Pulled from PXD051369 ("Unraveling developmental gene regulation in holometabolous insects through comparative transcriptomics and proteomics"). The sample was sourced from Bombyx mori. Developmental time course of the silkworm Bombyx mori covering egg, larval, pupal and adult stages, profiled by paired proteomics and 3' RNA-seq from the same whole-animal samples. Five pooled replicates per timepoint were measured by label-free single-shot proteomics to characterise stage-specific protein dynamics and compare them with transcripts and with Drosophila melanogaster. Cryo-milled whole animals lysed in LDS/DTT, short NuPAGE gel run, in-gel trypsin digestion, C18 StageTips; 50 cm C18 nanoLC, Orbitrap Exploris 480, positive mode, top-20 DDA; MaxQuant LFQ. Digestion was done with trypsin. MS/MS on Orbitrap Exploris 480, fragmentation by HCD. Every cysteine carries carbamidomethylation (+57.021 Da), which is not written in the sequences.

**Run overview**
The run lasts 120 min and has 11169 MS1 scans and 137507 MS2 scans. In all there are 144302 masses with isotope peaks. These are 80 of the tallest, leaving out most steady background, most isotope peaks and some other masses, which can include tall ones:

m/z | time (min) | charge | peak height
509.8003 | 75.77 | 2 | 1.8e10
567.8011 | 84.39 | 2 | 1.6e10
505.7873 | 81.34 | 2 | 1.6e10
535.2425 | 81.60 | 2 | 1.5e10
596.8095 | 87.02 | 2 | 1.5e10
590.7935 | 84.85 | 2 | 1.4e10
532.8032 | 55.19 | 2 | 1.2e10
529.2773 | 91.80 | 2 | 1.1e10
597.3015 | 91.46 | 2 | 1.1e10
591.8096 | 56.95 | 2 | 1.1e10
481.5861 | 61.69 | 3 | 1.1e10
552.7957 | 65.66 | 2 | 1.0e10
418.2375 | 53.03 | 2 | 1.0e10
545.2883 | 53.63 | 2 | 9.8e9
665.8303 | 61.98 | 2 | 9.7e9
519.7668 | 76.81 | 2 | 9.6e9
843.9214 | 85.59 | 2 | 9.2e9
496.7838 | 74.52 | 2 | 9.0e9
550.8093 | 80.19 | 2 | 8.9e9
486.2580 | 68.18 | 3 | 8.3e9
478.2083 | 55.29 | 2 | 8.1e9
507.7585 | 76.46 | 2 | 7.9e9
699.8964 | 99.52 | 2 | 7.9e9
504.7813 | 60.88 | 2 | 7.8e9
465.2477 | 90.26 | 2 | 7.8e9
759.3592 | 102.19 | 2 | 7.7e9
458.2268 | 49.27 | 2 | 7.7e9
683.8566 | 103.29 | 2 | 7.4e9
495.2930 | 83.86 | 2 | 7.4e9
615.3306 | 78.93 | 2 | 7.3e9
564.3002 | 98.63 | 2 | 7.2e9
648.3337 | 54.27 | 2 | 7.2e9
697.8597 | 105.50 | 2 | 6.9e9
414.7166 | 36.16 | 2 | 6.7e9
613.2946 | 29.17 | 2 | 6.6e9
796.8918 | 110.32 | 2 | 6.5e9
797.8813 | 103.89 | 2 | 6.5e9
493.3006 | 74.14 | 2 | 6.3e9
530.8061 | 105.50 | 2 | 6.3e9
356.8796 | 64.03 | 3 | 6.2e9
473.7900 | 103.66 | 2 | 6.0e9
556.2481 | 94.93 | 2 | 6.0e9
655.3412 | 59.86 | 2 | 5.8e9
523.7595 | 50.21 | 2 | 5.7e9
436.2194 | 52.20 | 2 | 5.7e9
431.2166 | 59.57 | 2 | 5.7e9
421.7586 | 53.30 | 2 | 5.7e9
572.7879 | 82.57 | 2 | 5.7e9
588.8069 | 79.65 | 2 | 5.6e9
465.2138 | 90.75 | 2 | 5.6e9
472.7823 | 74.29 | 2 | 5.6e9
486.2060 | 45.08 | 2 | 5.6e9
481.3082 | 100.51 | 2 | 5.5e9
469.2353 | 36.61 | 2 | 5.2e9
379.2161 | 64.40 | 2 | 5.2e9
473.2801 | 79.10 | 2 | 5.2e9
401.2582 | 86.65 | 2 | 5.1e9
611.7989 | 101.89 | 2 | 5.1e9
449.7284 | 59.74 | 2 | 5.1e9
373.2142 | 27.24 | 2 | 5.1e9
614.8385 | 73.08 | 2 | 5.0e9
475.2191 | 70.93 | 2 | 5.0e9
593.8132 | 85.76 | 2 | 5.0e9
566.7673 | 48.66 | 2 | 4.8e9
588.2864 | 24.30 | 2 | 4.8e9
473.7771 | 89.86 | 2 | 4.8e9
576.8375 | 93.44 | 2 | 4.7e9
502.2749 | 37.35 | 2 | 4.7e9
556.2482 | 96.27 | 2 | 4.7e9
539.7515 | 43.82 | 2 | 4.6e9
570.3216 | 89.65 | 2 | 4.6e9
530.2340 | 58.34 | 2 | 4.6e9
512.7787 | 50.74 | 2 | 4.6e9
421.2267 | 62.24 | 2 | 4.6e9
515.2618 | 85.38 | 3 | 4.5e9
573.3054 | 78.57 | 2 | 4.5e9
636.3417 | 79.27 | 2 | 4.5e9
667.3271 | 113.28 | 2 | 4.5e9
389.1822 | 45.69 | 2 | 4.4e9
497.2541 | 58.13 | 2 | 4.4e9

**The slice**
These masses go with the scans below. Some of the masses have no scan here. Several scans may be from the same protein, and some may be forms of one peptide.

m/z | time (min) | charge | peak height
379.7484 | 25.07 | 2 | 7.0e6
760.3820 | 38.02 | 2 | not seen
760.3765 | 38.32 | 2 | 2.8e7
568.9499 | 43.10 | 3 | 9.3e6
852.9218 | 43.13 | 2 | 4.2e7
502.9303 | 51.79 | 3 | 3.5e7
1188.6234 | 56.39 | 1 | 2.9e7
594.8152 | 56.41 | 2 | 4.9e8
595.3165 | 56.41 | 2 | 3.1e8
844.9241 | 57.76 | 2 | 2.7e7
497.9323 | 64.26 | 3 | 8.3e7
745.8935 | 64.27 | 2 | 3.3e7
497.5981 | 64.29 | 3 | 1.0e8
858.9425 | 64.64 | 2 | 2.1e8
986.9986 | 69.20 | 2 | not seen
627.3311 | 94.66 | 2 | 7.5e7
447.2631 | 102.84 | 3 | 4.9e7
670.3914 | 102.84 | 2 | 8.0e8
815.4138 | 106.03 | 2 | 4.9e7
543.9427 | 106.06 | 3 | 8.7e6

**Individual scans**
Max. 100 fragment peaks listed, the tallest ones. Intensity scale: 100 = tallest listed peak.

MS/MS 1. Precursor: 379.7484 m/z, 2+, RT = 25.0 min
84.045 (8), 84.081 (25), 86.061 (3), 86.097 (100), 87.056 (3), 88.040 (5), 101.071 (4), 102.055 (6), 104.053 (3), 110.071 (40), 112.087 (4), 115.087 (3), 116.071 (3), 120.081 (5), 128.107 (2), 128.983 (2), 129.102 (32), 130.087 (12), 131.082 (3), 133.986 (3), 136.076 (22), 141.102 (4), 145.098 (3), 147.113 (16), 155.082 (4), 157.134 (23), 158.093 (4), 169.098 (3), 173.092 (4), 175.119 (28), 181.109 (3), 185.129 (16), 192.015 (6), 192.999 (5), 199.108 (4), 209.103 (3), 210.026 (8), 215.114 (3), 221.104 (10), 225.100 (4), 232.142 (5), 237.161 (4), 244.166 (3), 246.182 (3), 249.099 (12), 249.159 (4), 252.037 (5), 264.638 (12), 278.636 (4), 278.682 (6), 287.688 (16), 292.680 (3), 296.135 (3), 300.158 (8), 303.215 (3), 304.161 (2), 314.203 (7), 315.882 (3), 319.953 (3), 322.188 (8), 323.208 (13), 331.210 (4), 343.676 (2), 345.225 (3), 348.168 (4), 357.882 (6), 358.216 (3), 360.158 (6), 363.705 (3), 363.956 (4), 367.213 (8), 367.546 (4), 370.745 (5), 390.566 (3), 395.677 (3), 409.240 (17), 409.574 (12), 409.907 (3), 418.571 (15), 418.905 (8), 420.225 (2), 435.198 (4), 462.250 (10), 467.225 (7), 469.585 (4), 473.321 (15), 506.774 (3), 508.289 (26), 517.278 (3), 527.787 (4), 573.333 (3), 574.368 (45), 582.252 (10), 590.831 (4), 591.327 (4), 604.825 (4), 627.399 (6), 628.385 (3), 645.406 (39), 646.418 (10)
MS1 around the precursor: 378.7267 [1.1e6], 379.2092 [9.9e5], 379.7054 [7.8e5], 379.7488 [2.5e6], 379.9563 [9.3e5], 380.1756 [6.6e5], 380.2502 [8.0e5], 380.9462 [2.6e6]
Suggested sequence: IATGLKR (0.45)
What each peak is: 175.119 = y1; 303.215 = y2; 473.321 = y4; 237.161 = y4++; 574.368 = y5; 287.688 = y5++; 645.406 = y6; 323.208 = y6++; 185.129 = b2; 158.093 = y1-NH3; 278.682 = y5-H2O++; 627.399 = y6-H2O; 628.385 = y6-NH3; 314.203 = y6-H2O++; 157.134 = a2; 370.745 = parent-H2O++; 84.081 = imm(K-NH3); 86.097 = imm(L/I); 112.087 = imm(R-NH3)

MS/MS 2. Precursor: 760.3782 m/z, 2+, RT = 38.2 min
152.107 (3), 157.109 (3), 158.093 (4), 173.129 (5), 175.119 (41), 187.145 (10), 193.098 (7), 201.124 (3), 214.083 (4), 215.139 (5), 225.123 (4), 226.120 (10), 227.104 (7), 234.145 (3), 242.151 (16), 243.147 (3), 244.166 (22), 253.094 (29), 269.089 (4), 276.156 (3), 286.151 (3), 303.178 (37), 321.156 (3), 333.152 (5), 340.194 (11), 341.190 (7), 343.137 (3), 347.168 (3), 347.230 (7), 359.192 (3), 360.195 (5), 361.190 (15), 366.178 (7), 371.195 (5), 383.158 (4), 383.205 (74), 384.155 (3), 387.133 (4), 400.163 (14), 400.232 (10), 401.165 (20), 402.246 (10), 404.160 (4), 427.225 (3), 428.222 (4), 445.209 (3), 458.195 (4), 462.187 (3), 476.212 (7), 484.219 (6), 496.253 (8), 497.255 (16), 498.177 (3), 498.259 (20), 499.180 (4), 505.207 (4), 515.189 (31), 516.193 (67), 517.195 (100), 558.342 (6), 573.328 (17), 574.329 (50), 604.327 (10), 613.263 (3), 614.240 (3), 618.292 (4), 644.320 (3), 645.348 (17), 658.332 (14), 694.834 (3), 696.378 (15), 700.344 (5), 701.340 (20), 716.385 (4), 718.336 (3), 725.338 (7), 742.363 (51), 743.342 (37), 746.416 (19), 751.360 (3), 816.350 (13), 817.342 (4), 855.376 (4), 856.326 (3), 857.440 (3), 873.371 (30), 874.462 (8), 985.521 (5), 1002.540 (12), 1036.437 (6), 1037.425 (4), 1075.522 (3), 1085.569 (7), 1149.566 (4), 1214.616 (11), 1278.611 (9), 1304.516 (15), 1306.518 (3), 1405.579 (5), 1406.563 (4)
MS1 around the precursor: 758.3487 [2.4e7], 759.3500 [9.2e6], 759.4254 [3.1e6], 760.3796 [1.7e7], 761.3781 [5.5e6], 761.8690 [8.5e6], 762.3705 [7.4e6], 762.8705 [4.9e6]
Suggested sequence: LQEM(ox)QQTSGVGAVR (0.90)
What each peak is: 175.119 = y1; 402.246 = y4; 558.342 = y6; 746.416 = y8; 874.462 = y9; 1002.540 = y10; 1149.566 = y11; 1278.611 = y12; 242.151 = b2; 371.195 = b3; 157.109 = y1-H2O; 158.093 = y1-NH3; 857.440 = y9-NH3; 985.521 = y10-NH3; 1085.569 = y11-CH4SO; 1214.616 = y12-CH4SO; 694.834 = y13-H2O++; 225.123 = b2-NH3

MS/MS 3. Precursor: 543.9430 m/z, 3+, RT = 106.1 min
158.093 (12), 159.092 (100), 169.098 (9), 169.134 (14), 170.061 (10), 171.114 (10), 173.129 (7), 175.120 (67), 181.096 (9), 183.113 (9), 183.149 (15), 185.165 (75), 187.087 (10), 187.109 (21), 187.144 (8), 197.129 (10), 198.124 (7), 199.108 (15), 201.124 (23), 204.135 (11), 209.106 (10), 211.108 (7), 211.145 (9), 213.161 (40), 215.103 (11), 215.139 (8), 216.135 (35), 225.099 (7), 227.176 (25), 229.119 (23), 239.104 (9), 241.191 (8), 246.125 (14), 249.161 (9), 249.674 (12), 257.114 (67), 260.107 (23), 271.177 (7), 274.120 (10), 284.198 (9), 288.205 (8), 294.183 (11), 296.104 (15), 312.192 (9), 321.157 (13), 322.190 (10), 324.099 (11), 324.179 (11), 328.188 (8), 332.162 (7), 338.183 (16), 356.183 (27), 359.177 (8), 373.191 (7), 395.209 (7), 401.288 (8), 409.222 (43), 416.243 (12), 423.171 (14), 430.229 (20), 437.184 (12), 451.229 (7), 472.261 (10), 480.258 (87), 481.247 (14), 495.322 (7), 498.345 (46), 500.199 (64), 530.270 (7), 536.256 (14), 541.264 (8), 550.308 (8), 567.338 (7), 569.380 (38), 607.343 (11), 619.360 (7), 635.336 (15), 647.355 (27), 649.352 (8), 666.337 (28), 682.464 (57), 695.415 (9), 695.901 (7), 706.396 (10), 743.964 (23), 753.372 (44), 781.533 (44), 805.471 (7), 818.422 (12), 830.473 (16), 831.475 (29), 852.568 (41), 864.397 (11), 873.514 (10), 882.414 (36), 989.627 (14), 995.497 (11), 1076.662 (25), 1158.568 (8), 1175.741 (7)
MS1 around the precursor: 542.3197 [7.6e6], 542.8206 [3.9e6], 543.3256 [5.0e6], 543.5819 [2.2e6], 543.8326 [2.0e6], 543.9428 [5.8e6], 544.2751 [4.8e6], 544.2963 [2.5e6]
Suggested sequence: LVVCYIESWAAYR (0.99)
What each peak is: 175.120 = y1; 338.183 = y2; 409.222 = y3; 480.258 = y4; 666.337 = y5; 753.372 = y6; 882.414 = y7; 995.497 = y8; 1158.568 = y9; 213.161 = b2; 472.261 = b4; 158.093 = y1-NH3; 321.157 = y2-NH3; 864.397 = y7-H2O; 185.165 = a2; 359.177 = internal VVC; 423.171 = internal VCY; 437.184 = internal CYI; 536.256 = internal VCYI; 159.092 = imm(W)

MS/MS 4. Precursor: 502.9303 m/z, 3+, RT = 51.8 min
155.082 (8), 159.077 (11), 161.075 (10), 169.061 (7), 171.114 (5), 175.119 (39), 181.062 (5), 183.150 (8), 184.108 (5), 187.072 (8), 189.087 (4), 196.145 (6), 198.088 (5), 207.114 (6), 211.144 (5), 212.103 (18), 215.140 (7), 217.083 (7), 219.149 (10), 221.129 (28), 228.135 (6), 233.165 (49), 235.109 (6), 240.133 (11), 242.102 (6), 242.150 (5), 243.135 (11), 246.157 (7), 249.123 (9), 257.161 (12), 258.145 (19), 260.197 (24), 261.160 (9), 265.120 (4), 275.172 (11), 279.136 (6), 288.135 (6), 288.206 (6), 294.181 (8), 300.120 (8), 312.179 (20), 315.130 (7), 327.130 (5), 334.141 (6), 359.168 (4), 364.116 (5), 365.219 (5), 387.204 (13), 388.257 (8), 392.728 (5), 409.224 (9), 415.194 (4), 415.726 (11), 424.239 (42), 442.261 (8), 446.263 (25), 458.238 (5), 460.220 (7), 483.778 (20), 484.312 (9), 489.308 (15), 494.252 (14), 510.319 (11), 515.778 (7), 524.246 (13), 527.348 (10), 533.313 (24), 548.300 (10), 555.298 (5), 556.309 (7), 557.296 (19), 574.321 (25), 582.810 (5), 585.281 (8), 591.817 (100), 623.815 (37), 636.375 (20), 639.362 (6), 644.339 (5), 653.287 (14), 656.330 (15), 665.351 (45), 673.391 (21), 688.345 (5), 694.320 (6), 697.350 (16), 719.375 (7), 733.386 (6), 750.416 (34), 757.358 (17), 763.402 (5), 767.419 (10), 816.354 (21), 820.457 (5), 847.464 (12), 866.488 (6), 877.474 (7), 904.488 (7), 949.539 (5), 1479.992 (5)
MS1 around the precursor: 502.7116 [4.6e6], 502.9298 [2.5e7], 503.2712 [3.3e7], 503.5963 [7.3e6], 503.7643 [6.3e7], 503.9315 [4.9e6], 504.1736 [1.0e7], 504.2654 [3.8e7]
Suggested sequence: LFSEM(ox)VQEPVRR (0.99)
What each peak is: 175.119 = y1; 527.348 = y4; 392.728 = y6++; 442.261 = y7++; 515.778 = y8++; 387.204 = y9+++; 623.815 = y10++; 697.350 = y11++; 261.160 = b2; 510.319 = y4-NH3; 639.362 = y5-NH3; 767.419 = y6-NH3; 866.488 = y7-NH3; 483.778 = y8-CH4SO++; 591.817 = y10-CH4SO++; 665.351 = y11-CH4SO++; 688.345 = y11-H2O++; 233.165 = a2
Likely also present: TGPNFTIQK/2 at m/z 503.27, with 159.077 = b2; 275.172 = y2; 388.257 = y3; 489.308 = y4; 636.375 = y5; 750.416 = y6; 847.464 = y7; 904.488 = y8

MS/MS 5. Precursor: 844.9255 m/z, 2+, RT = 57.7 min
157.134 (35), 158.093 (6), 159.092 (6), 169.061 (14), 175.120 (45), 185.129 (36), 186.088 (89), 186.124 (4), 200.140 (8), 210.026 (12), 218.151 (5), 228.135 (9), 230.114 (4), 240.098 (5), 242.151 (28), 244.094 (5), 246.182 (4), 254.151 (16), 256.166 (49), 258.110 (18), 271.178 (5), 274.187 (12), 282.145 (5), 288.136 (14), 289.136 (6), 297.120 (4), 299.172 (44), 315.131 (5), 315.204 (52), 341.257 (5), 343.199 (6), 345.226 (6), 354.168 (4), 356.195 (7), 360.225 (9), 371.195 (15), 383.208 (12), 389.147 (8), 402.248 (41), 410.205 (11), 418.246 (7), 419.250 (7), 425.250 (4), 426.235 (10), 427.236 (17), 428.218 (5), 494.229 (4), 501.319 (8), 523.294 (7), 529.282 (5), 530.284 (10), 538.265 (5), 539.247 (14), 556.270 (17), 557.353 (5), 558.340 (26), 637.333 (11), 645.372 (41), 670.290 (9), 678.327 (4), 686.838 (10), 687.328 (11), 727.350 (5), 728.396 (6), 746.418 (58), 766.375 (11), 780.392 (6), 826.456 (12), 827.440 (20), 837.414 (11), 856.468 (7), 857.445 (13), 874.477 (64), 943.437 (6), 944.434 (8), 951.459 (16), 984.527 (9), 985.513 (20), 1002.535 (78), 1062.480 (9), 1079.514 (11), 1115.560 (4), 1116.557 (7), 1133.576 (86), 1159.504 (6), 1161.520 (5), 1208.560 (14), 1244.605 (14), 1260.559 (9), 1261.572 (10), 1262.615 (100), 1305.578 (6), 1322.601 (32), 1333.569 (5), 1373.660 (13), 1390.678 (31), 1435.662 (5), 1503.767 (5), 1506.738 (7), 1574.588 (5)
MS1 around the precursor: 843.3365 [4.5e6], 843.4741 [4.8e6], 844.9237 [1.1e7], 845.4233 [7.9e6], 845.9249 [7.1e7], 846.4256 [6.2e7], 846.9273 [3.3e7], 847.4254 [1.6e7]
Relative to scan 2, this peptide measures about 169.09 Da heavier. Recurring here: that scan's y1, y4, y6, y8, y9 and y10.
Suggested sequence: ANLQEMQQTSGVGAVR (0.99)
What each peak is: 175.120 = y1; 274.187 = y2; 345.226 = y3; 402.248 = y4; 501.319 = y5; 558.340 = y6; 645.372 = y7; 746.418 = y8; 874.477 = y9; 1002.535 = y10; 1133.576 = y11; 1262.615 = y12; 1390.678 = y13; 1503.767 = y14; 186.088 = b2; 299.172 = b3; 427.236 = b4; 556.270 = b5; 943.437 = b8; 856.468 = y9-H2O; 857.445 = y9-NH3; 984.527 = y10-H2O; 985.513 = y10-NH3; 1115.560 = y11-H2O; 1116.557 = y11-NH3; 1244.605 = y12-H2O; 1373.660 = y13-NH3; 686.838 = y13-H2O++; 687.328 = y13-NH3++; 169.061 = b2-NH3; 282.145 = b3-NH3; 410.205 = b4-NH3; 538.265 = b5-H2O; 539.247 = b5-NH3; 670.290 = b6-NH3; 158.093 = a2; 271.178 = a3; 200.140 = internal NL-CO; 228.135 = internal NL; 230.114 = internal QT; 240.098 = internal QE-H2O; 242.151 = internal LQ; 258.110 = internal QE; 356.195 = internal NLQ; 371.195 = internal LQE

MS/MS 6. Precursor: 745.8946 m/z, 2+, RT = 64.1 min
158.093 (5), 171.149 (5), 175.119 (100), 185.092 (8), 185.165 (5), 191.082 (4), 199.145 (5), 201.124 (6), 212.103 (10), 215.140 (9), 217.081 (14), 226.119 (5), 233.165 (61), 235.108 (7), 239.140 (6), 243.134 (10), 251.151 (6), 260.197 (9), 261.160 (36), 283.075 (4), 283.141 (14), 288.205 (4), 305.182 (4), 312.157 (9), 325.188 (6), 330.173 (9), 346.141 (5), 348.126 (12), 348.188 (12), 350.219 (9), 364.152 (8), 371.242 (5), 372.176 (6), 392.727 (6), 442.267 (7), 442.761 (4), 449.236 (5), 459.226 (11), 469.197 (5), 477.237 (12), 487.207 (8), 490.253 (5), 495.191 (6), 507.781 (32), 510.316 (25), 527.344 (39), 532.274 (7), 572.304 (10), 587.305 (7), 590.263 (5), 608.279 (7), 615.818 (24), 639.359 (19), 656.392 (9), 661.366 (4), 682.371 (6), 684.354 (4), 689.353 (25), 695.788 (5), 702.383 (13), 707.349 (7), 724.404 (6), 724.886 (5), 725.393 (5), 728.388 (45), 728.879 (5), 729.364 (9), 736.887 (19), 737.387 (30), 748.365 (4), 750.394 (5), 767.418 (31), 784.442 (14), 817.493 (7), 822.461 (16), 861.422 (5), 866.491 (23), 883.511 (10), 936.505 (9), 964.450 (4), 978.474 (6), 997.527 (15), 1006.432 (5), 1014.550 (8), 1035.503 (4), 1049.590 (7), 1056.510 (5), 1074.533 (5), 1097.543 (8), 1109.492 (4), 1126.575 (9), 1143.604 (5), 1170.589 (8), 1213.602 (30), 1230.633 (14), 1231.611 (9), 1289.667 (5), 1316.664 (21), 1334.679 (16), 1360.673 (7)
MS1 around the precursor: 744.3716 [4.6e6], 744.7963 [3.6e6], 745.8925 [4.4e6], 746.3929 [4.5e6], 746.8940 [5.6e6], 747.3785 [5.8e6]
Relative to scan 4, this peptide measures about 15.99 Da lighter. Recurring here: scan 4's b2, y1, y4, y6++ and y7++. Moved by the same mass, divided by the ion's charge: scan 4's y8++ to 507.781, y10++ to 615.818, y11++ to 689.353.
Suggested sequence: LFSEMVQEPVRR (0.99)
What each peak is: 175.119 = y1; 527.344 = y4; 656.392 = y5; 784.442 = y6; 392.727 = y6++; 883.511 = y7; 442.267 = y7++; 1014.550 = y8; 507.781 = y8++; 1143.604 = y9; 572.304 = y9++; 1230.633 = y10; 615.818 = y10++; 689.353 = y11++; 261.160 = b2; 348.188 = b3; 477.237 = b4; 608.279 = b5; 707.349 = b6; 964.450 = b8; 1316.664 = b11; 158.093 = y1-NH3; 510.316 = y4-NH3; 639.359 = y5-NH3; 767.418 = y6-NH3; 866.491 = y7-NH3; 997.527 = y8-NH3; 1126.575 = y9-NH3; 1213.602 = y10-NH3; 1360.673 = y11-NH3; 459.226 = b4-H2O; 590.263 = b5-H2O; 233.165 = a2; 736.887 = parent-H2O++; 737.387 = parent-NH3++; 217.081 = internal SE; 235.108 = internal FS; 346.141 = internal FSE-H2O; 348.126 = internal SEM; 364.152 = internal FSE; 495.191 = internal FSEM

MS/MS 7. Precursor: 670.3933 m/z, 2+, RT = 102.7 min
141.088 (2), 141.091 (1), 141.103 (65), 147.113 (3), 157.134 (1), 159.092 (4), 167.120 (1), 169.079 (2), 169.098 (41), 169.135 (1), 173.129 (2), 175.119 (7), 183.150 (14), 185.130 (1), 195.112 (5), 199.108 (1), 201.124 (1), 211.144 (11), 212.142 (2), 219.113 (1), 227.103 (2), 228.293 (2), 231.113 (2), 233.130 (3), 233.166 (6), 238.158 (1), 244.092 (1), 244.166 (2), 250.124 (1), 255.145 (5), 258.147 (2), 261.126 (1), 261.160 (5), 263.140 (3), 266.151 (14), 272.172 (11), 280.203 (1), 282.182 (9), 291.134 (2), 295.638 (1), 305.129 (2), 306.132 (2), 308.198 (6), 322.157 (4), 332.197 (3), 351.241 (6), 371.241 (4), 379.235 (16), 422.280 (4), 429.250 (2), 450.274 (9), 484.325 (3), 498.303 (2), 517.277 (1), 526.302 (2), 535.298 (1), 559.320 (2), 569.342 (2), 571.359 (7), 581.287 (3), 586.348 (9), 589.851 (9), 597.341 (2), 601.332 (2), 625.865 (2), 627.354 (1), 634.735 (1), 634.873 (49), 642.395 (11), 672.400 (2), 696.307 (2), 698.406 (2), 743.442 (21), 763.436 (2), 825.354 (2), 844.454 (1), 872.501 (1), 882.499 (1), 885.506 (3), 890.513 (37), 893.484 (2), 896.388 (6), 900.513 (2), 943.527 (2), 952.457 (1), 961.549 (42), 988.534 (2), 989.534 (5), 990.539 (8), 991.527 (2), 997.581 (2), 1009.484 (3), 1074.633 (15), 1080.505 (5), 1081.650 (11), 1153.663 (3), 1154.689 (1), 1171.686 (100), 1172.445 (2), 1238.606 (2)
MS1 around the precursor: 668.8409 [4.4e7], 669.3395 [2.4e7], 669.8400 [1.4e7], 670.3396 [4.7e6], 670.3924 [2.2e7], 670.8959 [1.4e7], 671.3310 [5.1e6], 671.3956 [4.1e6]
Suggested sequence: APPLAFTASLVPR (0.99)
What each peak is: 175.119 = y1; 272.172 = y2; 371.241 = y3; 484.325 = y4; 571.359 = y5; 642.395 = y6; 743.442 = y7; 890.513 = y8; 961.549 = y9; 1074.633 = y10; 1171.686 = y11; 586.348 = y11++; 634.873 = y12++; 169.098 = b2; 266.151 = b3; 379.235 = b4; 450.274 = b5; 597.341 = b6; 255.145 = y2-NH3; 872.501 = y8-H2O; 625.865 = y12-H2O++; 141.103 = a2; 238.158 = a3; 351.241 = a4; 422.280 = a5; 569.342 = a6; 157.134 = internal LA-CO; 167.120 = internal PP-CO; 173.129 = internal SL-CO; 183.150 = internal PL-CO; 185.130 = internal LA; 195.112 = internal PP; 201.124 = internal SL; 211.144 = internal PL; 219.113 = internal AF; 282.182 = internal PLA; 308.198 = internal PPL; 332.197 = internal LAF; 429.250 = internal PLAF; 526.302 = internal PPLAF; 601.332 = internal PLAFTA; 627.354 = internal PPLAFT

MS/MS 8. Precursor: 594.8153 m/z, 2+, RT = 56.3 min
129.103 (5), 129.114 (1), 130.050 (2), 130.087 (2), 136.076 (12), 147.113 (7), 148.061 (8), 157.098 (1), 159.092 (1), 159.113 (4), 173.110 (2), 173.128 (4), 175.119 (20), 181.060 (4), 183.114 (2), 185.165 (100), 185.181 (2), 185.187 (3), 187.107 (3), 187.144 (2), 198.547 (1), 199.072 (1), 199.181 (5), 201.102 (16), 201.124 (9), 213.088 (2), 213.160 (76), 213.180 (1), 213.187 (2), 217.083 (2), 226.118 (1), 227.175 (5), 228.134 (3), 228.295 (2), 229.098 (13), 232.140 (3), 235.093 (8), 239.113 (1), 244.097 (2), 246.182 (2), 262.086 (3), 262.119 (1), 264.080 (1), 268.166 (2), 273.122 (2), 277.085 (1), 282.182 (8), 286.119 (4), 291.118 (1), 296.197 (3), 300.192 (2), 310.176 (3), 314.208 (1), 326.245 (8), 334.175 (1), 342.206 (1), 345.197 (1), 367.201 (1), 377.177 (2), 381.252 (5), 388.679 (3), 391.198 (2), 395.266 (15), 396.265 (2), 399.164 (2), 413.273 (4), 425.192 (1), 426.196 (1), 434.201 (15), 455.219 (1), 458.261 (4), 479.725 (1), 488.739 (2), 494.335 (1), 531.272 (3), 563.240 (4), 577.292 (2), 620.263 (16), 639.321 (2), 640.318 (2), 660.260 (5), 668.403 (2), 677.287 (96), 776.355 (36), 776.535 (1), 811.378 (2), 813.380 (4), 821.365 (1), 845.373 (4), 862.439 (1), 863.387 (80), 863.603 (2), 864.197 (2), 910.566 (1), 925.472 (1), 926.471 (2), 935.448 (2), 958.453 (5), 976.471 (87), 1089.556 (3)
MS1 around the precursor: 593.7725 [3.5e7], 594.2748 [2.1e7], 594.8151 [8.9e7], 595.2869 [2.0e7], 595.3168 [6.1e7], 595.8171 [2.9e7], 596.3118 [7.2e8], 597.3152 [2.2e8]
Suggested sequence: VILSVGGEGSDR (0.99)
What each peak is: 175.119 = y1; 377.177 = y3; 434.201 = y4; 563.240 = y5; 620.263 = y6; 677.287 = y7; 776.355 = y8; 388.679 = y8++; 863.387 = y9; 976.471 = y10; 488.739 = y10++; 1089.556 = y11; 213.160 = b2; 326.245 = b3; 413.273 = b4; 273.122 = y2-NH3; 660.260 = y7-NH3; 845.373 = y9-H2O; 958.453 = y10-H2O; 395.266 = b4-H2O; 494.335 = b5-H2O; 185.165 = a2; 129.103 = internal VG-CO; 157.098 = internal VG; 159.113 = internal SV-CO; 173.128 = internal LS-CO; 183.114 = internal LS-H2O; 187.107 = internal SV; 199.181 = internal IL-CO; 201.124 = internal LS; 227.175 = internal IL; 282.182 = internal LSV-H2O; 296.197 = internal ILS-H2O; 300.192 = internal LSV; 314.208 = internal ILS; 129.114 = imm(R)

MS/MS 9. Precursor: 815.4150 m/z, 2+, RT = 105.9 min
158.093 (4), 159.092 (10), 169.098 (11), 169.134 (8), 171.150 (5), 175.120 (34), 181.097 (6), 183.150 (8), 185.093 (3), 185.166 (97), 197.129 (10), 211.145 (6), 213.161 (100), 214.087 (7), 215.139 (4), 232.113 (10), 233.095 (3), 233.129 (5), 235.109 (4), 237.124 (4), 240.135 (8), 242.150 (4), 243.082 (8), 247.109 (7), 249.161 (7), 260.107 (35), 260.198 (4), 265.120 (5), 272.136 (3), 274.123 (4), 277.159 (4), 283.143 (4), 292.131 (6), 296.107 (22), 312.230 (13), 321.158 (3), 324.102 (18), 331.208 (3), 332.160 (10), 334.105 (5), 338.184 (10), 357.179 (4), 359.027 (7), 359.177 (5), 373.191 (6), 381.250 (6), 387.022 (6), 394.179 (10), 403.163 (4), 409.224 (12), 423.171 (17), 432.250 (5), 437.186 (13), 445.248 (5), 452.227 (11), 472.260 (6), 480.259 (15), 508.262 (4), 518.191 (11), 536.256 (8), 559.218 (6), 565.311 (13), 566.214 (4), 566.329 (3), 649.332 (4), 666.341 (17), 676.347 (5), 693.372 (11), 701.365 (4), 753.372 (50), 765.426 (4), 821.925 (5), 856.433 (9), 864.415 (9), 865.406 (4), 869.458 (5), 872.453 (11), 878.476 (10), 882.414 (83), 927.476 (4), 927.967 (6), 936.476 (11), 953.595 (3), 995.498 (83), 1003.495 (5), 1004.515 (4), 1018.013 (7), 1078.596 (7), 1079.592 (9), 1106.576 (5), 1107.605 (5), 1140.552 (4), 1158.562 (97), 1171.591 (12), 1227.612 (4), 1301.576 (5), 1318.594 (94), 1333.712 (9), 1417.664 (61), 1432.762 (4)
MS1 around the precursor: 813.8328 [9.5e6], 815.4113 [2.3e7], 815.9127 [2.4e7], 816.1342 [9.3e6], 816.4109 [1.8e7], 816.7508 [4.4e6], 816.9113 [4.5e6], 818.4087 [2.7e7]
The same neutral mass as scan 3, at another charge and at about the same time. The peaks in common include that scan's y2, y3, y4, y5, y6, y7, y8 and y9.
Suggested sequence: LVVCYIESWAAYR (0.90)
What each peak is: 175.120 = y1; 338.184 = y2; 409.224 = y3; 480.259 = y4; 666.341 = y5; 753.372 = y6; 882.414 = y7; 995.498 = y8; 1158.562 = y9; 1318.594 = y10; 1417.664 = y11; 213.161 = b2; 312.230 = b3; 472.260 = b4; 158.093 = y1-NH3; 321.158 = y2-NH3; 1140.552 = y9-H2O; 1301.576 = y10-NH3; 185.166 = a2; 232.113 = internal VC-CO; 235.109 = internal AY; 260.107 = internal VC; 296.107 = internal CY-CO; 324.102 = internal CY; 359.177 = internal VVC; 403.163 = internal ESW; 423.171 = internal VCY; 437.186 = internal CYI; 536.256 = internal VCYI; 159.092 = imm(W)
Likely also present: YTFM(ox)PSAM(ox)DFYQTSLRDPAFYQLYNR/4 at m/z 815.13, with 265.120 = b2; 452.227 = y3; 565.311 = y4; 693.372 = y5; 856.433 = y6; 1171.591 = y9

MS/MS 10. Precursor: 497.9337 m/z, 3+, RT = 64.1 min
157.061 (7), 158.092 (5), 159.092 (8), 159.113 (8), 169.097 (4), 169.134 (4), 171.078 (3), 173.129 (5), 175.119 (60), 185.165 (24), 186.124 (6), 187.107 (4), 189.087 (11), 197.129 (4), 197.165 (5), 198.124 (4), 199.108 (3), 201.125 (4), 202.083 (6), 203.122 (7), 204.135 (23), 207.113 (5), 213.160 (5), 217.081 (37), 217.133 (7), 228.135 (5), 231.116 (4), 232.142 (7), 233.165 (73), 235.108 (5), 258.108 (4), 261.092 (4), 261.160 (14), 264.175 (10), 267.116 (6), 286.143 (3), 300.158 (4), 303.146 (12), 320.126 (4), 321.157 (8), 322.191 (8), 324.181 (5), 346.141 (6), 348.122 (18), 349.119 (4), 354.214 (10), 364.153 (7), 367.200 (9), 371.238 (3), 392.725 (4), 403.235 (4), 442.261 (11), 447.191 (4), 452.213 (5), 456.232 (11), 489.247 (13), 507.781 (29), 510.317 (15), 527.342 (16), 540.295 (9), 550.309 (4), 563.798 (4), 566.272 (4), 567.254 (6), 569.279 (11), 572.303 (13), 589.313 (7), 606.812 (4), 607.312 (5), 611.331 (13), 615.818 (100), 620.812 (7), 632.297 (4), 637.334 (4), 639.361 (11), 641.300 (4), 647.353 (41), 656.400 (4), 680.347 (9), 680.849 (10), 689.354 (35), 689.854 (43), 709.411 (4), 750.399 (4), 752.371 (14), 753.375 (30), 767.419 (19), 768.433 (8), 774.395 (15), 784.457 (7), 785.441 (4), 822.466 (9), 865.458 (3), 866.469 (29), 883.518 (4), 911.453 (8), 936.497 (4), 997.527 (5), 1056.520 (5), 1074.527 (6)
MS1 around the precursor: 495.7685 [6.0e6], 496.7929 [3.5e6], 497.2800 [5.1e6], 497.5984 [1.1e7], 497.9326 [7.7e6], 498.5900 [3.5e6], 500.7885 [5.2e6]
Suggested sequence: LFSEMVQEPVRR via the M+1 peak (0.99)
What each peak is: 175.119 = y1; 527.342 = y4; 264.175 = y4++; 392.725 = y6++; 883.518 = y7; 442.261 = y7++; 507.781 = y8++; 572.303 = y9++; 615.818 = y10++; 689.354 = y11++; 261.160 = b2; 158.092 = y1-NH3; 510.317 = y4-NH3; 639.361 = y5-NH3; 767.419 = y6-NH3; 997.527 = y8-NH3; 606.812 = y10-H2O++; 680.347 = y11-H2O++; 233.165 = a2; 169.134 = internal PV-CO; 189.087 = internal SE-CO; 197.129 = internal PV; 203.122 = internal MV-CO; 207.113 = internal FS-CO; 217.081 = internal SE; 228.135 = internal VQ; 231.116 = internal MV; 235.108 = internal FS; 258.108 = internal QE; 261.092 = internal EM; 346.141 = internal FSE-H2O; 348.122 = internal SEM; 364.153 = internal FSE; 447.191 = internal SEMV; 607.312 = y10-H2O++ iso1; 680.849 = y11-H2O++ iso1; 689.854 = y11++ iso1

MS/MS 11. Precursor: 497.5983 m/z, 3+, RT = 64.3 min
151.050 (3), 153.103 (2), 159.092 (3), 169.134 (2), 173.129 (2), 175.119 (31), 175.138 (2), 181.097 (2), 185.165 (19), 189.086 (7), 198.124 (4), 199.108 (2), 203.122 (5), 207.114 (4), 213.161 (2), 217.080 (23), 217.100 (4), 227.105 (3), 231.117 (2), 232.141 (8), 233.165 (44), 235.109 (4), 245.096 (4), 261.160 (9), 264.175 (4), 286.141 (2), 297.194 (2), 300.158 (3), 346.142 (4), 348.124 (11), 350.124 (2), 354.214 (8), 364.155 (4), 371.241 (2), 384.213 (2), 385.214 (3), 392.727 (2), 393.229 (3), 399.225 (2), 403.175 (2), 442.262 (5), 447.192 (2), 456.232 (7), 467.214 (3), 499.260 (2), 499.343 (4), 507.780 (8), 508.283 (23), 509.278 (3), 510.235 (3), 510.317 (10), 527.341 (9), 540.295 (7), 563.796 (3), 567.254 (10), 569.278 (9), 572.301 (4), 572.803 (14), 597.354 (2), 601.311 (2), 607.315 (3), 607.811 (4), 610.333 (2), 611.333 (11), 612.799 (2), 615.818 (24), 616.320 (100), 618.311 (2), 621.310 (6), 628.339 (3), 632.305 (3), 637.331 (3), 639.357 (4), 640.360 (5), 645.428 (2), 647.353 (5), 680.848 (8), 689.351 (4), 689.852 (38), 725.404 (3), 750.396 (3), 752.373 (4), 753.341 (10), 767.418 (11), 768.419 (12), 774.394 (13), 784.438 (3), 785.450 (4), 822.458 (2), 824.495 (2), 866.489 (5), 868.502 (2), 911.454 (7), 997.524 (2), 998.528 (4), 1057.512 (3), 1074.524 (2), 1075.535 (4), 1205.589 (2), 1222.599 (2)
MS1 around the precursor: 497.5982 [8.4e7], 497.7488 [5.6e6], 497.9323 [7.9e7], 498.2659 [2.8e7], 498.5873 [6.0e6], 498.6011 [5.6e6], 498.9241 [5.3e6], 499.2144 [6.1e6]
The same neutral mass as scan 6, in a different charge state and at about the same time. Recurring here: that scan's y4, y6, y6++, y7++, y8++, y9++, y10++ and y11++.
Suggested sequence: LFSEMVQEPVRR (0.99)
What each peak is: 175.119 = y1; 527.341 = y4; 264.175 = y4++; 784.438 = y6; 392.727 = y6++; 442.262 = y7++; 507.780 = y8++; 572.301 = y9++; 615.818 = y10++; 689.351 = y11++; 261.160 = b2; 510.317 = y4-NH3; 639.357 = y5-NH3; 767.418 = y6-NH3; 384.213 = y6-NH3++; 866.489 = y7-NH3; 997.524 = y8-NH3; 233.165 = a2; 348.124 = internal SEM; 447.192 = internal SEMV

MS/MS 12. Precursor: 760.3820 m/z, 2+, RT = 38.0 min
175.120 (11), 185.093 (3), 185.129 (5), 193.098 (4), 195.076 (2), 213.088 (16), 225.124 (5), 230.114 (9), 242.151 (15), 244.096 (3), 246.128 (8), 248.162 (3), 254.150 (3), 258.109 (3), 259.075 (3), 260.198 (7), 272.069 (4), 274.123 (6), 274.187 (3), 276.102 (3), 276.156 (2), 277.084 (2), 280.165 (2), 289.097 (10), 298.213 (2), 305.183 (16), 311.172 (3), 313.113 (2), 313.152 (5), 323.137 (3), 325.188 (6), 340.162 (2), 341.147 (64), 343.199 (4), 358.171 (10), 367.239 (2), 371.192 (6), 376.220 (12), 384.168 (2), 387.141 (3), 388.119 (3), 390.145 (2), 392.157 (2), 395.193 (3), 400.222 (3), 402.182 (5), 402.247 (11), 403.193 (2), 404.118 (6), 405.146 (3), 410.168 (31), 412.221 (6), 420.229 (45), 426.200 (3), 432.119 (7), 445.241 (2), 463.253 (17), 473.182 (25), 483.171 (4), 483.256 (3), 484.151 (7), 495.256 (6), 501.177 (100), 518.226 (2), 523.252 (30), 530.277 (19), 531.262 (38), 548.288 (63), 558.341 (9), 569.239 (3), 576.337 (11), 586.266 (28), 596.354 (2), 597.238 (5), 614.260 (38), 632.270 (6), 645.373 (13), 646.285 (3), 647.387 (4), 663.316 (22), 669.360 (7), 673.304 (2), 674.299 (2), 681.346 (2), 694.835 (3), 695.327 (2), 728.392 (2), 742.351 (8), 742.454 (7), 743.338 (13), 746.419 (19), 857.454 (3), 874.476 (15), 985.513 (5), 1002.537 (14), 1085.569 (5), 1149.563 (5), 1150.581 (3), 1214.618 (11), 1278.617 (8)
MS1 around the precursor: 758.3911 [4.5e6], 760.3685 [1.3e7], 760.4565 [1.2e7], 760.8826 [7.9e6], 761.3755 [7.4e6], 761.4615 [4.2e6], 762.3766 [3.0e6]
Same precursor as scan 2 and at about the same time. Recurring here: scan 2's y1, y4, y6, y8, y9, y10, y11 and y12.
Suggested sequence: LQEM(ox)QQTSGVGAVR (0.99)
What each peak is: 175.120 = y1; 274.187 = y2; 402.247 = y4; 558.341 = y6; 645.373 = y7; 746.419 = y8; 874.476 = y9; 1002.537 = y10; 1149.563 = y11; 1278.617 = y12; 242.151 = b2; 371.192 = b3; 518.226 = b4; 646.285 = b5; 857.454 = y9-NH3; 985.513 = y10-NH3; 1085.569 = y11-CH4SO; 1214.618 = y12-CH4SO; 694.835 = y13-H2O++; 695.327 = y13-NH3++; 225.124 = b2-NH3; 343.199 = a3

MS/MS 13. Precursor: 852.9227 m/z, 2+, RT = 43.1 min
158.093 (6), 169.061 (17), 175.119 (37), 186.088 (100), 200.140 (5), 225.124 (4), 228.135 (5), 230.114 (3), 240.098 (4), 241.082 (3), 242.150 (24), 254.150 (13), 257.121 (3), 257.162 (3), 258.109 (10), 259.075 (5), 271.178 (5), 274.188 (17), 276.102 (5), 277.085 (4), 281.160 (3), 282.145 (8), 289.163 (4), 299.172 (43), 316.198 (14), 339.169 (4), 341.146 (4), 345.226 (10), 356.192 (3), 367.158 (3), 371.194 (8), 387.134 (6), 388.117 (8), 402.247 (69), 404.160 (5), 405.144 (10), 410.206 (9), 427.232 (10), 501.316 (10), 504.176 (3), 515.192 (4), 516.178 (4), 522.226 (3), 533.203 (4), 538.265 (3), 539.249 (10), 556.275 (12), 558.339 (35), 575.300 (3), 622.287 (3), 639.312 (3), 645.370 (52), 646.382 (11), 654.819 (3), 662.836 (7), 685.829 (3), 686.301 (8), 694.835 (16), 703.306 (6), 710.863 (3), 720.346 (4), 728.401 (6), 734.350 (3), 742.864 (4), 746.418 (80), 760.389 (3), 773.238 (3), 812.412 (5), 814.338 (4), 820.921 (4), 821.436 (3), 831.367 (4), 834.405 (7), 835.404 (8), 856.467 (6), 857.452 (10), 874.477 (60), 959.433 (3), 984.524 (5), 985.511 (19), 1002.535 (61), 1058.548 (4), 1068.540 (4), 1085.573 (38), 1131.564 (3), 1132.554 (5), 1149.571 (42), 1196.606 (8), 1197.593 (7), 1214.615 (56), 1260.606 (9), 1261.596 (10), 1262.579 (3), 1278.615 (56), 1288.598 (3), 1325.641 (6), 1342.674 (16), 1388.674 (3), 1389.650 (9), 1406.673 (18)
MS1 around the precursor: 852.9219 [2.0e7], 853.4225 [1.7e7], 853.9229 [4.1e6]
Against scan 5, the neutral mass is about 15.99 Da heavier. Recurring here: that scan's y3, y4, y5, y6, y7, y8, y9 and y10. Moved by the same mass: scan 5's b8 to 959.433, y11 to 1149.571, y12 to 1278.615, y13 to 1406.673.
Suggested sequence: ANLQEM(ox)QQTSGVGAVR (0.99)
What each peak is: 175.119 = y1; 274.188 = y2; 345.226 = y3; 402.247 = y4; 501.316 = y5; 558.339 = y6; 645.370 = y7; 746.418 = y8; 874.477 = y9; 1002.535 = y10; 1149.571 = y11; 1278.615 = y12; 1406.673 = y13; 760.389 = y14++; 186.088 = b2; 299.172 = b3; 427.232 = b4; 556.275 = b5; 703.306 = b6; 831.367 = b7; 959.433 = b8; 257.162 = y2-NH3; 728.401 = y8-H2O; 856.467 = y9-H2O; 857.452 = y9-NH3; 984.524 = y10-H2O; 985.511 = y10-NH3; 1085.573 = y11-CH4SO; 1131.564 = y11-H2O; 1132.554 = y11-NH3; 1214.615 = y12-CH4SO; 1260.606 = y12-H2O; 1261.596 = y12-NH3; 1342.674 = y13-CH4SO; 1388.674 = y13-H2O; 1389.650 = y13-NH3; 694.835 = y13-H2O++; 169.061 = b2-NH3; 281.160 = b3-H2O; 282.145 = b3-NH3; 410.206 = b4-NH3; 538.265 = b5-H2O; 539.249 = b5-NH3; 639.312 = b6-CH4SO; 814.338 = b7-NH3; 158.093 = a2; 271.178 = a3; 820.921 = parent-CH4SO++; 200.140 = internal NL-CO; 228.135 = internal NL; 230.114 = internal QT; 240.098 = internal QE-H2O; 242.150 = internal LQ; 258.109 = internal QE; 259.075 = internal EM(ox)-H2O; 276.102 = internal M(ox)Q; 277.085 = internal EM(ox); 356.192 = internal NLQ; 371.194 = internal LQE; 387.134 = internal QEM(ox)-H2O; 404.160 = internal M(ox)QQ; 405.144 = internal QEM(ox); 533.203 = internal QEM(ox)Q

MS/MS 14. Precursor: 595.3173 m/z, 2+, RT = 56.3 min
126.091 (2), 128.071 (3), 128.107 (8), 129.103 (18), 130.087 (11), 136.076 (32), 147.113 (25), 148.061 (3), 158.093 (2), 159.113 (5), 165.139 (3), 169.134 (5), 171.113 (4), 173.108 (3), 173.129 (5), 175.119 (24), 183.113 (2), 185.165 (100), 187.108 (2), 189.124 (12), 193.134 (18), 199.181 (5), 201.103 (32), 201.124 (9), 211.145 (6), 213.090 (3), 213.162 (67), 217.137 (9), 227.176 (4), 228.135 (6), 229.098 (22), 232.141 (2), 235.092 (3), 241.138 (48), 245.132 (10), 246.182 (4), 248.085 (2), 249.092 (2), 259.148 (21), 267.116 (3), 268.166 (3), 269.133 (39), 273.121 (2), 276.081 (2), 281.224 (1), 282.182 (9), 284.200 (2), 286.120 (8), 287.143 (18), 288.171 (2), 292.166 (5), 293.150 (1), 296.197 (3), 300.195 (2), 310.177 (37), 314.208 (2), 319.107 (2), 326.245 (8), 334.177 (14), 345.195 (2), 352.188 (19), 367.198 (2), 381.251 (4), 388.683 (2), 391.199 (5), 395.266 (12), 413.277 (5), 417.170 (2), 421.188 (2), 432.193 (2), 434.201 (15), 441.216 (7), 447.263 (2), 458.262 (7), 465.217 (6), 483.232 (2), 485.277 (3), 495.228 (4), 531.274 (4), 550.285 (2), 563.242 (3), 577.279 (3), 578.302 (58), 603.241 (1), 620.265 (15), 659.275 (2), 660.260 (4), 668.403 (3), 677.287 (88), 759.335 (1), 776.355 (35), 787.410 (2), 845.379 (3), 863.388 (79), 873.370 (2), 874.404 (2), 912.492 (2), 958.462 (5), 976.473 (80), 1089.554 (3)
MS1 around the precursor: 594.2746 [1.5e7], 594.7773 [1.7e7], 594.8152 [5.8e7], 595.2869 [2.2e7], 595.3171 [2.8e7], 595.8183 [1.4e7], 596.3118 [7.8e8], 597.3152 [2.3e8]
Suggested sequence: VILSVGGEGSDR via the M+1 peak (0.99)
What each peak is: 175.119 = y1; 434.201 = y4; 563.242 = y5; 620.265 = y6; 677.287 = y7; 776.355 = y8; 388.683 = y8++; 863.388 = y9; 432.193 = y9++; 976.473 = y10; 1089.554 = y11; 213.162 = b2; 326.245 = b3; 413.277 = b4; 158.093 = y1-NH3; 273.121 = y2-NH3; 417.170 = y4-NH3; 603.241 = y6-NH3; 659.275 = y7-H2O; 660.260 = y7-NH3; 759.335 = y8-NH3; 845.379 = y9-H2O; 958.462 = y10-H2O; 395.266 = b4-H2O; 185.165 = a2; 159.113 = internal SV-CO; 173.129 = internal LS-CO; 183.113 = internal LS-H2O; 187.108 = internal SV; 199.181 = internal IL-CO; 201.124 = internal LS; 227.176 = internal IL; 282.182 = internal LSV-H2O; 296.197 = internal ILS-H2O; 300.195 = internal LSV; 314.208 = internal ILS

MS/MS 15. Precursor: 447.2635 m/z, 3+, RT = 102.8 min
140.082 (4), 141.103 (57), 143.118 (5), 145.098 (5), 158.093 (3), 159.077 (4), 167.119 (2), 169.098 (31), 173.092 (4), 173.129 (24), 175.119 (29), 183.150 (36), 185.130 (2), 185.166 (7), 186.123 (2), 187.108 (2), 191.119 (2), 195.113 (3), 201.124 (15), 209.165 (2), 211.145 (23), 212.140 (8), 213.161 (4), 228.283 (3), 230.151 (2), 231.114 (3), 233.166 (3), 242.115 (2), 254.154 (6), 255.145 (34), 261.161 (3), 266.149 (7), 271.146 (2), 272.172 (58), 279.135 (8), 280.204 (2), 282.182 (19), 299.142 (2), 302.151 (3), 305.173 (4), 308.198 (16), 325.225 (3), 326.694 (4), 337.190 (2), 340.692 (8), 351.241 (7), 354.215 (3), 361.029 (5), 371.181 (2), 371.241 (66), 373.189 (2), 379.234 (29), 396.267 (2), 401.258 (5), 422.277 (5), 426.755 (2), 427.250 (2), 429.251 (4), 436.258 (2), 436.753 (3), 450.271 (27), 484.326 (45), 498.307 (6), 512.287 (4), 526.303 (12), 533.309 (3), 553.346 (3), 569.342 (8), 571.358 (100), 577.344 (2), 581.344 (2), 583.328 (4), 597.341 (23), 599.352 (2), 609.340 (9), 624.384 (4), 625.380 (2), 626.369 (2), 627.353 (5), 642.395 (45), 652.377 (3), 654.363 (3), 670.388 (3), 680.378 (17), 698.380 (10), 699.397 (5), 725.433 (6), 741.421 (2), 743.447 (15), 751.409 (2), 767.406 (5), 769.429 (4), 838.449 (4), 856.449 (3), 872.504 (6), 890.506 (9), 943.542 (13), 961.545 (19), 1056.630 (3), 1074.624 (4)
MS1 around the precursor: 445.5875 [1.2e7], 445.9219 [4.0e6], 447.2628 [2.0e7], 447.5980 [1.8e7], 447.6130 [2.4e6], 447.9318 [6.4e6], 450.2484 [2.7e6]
The same neutral mass as scan 7, at another charge and at about the same time. The peaks in common include that scan's y3, y4, y5, y6, y7, y8, y9 and y10.
Suggested sequence: APPLAFTASLVPR (0.99)
What each peak is: 175.119 = y1; 272.172 = y2; 371.241 = y3; 186.123 = y3++; 484.326 = y4; 571.358 = y5; 642.395 = y6; 743.447 = y7; 890.506 = y8; 961.545 = y9; 1074.624 = y10; 169.098 = b2; 266.149 = b3; 379.234 = b4; 450.271 = b5; 597.341 = b6; 698.380 = b7; 769.429 = b8; 856.449 = b9; 158.093 = y1-NH3; 255.145 = y2-NH3; 354.215 = y3-NH3; 553.346 = y5-H2O; 624.384 = y6-H2O; 725.433 = y7-H2O; 872.504 = y8-H2O; 436.753 = y8-H2O++; 943.542 = y9-H2O; 1056.630 = y10-H2O; 577.344 = y11-H2O++; 680.378 = b7-H2O; 751.409 = b8-H2O; 838.449 = b9-H2O; 141.103 = a2; 351.241 = a4; 422.277 = a5; 569.342 = a6; 670.388 = parent++; 145.098 = internal TA-CO; 159.077 = internal AS; 167.119 = internal PP-CO; 173.092 = internal TA; 173.129 = internal SL-CO; 183.150 = internal PL-CO; 185.130 = internal LA; 185.166 = internal LV-CO; 195.113 = internal PP; 201.124 = internal SL; 211.145 = internal PL; 213.161 = internal LV; 282.182 = internal PLA; 308.198 = internal PPL; 429.251 = internal PLAF; 526.303 = internal PPLAF; 627.353 = internal PPLAFT

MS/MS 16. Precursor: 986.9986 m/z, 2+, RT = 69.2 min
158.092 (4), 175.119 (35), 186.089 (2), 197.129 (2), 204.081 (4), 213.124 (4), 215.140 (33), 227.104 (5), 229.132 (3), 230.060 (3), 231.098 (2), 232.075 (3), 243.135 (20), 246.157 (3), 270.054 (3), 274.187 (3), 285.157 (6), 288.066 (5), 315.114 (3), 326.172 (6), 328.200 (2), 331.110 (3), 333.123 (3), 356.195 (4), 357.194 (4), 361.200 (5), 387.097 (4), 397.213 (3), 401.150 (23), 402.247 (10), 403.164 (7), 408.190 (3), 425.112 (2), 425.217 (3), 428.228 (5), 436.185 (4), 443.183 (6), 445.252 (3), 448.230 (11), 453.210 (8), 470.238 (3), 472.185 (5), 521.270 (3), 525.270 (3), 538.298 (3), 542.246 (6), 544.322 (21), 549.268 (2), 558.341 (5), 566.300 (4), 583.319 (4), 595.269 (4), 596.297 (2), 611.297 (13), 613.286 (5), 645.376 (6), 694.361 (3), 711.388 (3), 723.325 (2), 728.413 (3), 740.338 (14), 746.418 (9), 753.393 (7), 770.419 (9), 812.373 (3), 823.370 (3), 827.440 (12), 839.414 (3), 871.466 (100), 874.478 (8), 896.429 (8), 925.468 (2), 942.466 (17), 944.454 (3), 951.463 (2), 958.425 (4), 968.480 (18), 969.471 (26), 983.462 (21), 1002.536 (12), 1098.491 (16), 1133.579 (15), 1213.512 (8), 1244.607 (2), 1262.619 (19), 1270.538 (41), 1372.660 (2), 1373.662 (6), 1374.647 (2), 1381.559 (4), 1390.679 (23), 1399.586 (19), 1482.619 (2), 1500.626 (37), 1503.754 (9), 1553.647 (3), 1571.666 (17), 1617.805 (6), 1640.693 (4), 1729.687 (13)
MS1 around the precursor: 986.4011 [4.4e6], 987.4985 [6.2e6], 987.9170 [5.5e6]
Relative to scan 5, this peptide measures about 284.15 Da heavier. Recurring here: that scan's y7, y8, y9, y10, y11, y12, y13 and y14. Moved by the same mass: that scan's b2 to 470.238 (b5 here), b3 to 583.319 (b6 here).
Suggested sequence: LGNANLQEMQQTSGVGAVR (0.99)
What each peak is: 175.119 = y1; 274.187 = y2; 402.247 = y4; 558.341 = y6; 645.376 = y7; 746.418 = y8; 874.478 = y9; 1002.536 = y10; 1133.579 = y11; 1262.619 = y12; 1390.679 = y13; 1503.754 = y14; 1617.805 = y15; 285.157 = b3; 356.195 = b4; 470.238 = b5; 583.319 = b6; 158.092 = y1-NH3; 328.200 = y3-NH3; 728.413 = y8-H2O; 1244.607 = y12-H2O; 1372.660 = y13-H2O; 1373.662 = y13-NH3; 453.210 = b5-NH3; 566.300 = b6-NH3; 694.361 = b7-NH3

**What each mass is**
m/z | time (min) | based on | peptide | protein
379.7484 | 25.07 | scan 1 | IATGLKR (only a guess) | BmChiR1, if the peptide is right
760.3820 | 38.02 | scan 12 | LQEM(ox)QQTSGVGAVR | BmChiR1
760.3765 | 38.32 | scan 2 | LQEM(ox)QQTSGVGAVR | BmChiR1
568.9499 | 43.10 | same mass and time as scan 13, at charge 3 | ANLQEM(ox)QQTSGVGAVR | BmChiR1
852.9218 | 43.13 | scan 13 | ANLQEM(ox)QQTSGVGAVR | BmChiR1
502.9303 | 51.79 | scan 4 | LFSEM(ox)VQEPVRR | BmChiR1
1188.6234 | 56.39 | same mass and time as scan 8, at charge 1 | VILSVGGEGSDR | BmChiR1
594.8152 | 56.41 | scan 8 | VILSVGGEGSDR | BmChiR1
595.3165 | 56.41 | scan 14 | VILSVGGEGSDR via the M+1 peak | BmChiR1
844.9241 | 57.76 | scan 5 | ANLQEMQQTSGVGAVR | BmChiR1
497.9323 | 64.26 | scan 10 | LFSEMVQEPVRR via the M+1 peak | BmChiR1
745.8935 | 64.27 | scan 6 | LFSEMVQEPVRR | BmChiR1
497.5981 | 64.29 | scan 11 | LFSEMVQEPVRR | BmChiR1
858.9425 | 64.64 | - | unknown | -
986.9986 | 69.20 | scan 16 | LGNANLQEMQQTSGVGAVR | BmChiR1
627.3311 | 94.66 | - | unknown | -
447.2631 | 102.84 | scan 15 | APPLAFTASLVPR | BmChiR1
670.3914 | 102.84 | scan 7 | APPLAFTASLVPR | BmChiR1
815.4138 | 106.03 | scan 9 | LVVCYIESWAAYR | BmChiR1
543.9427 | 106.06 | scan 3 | LVVCYIESWAAYR | BmChiR1

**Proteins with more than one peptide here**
- Scans 2, 3, 4, 5, 6, 7, 8, 9, 10, 11, 12, 13, 14, 15 and 16: 7 peptides of Chitinase-related protein 1 (BmChiR1, Q9BLI6). These scans cover residues 130-148, 150-175 and 223-246 of its 1080 residues. Scan 1 may belong here too.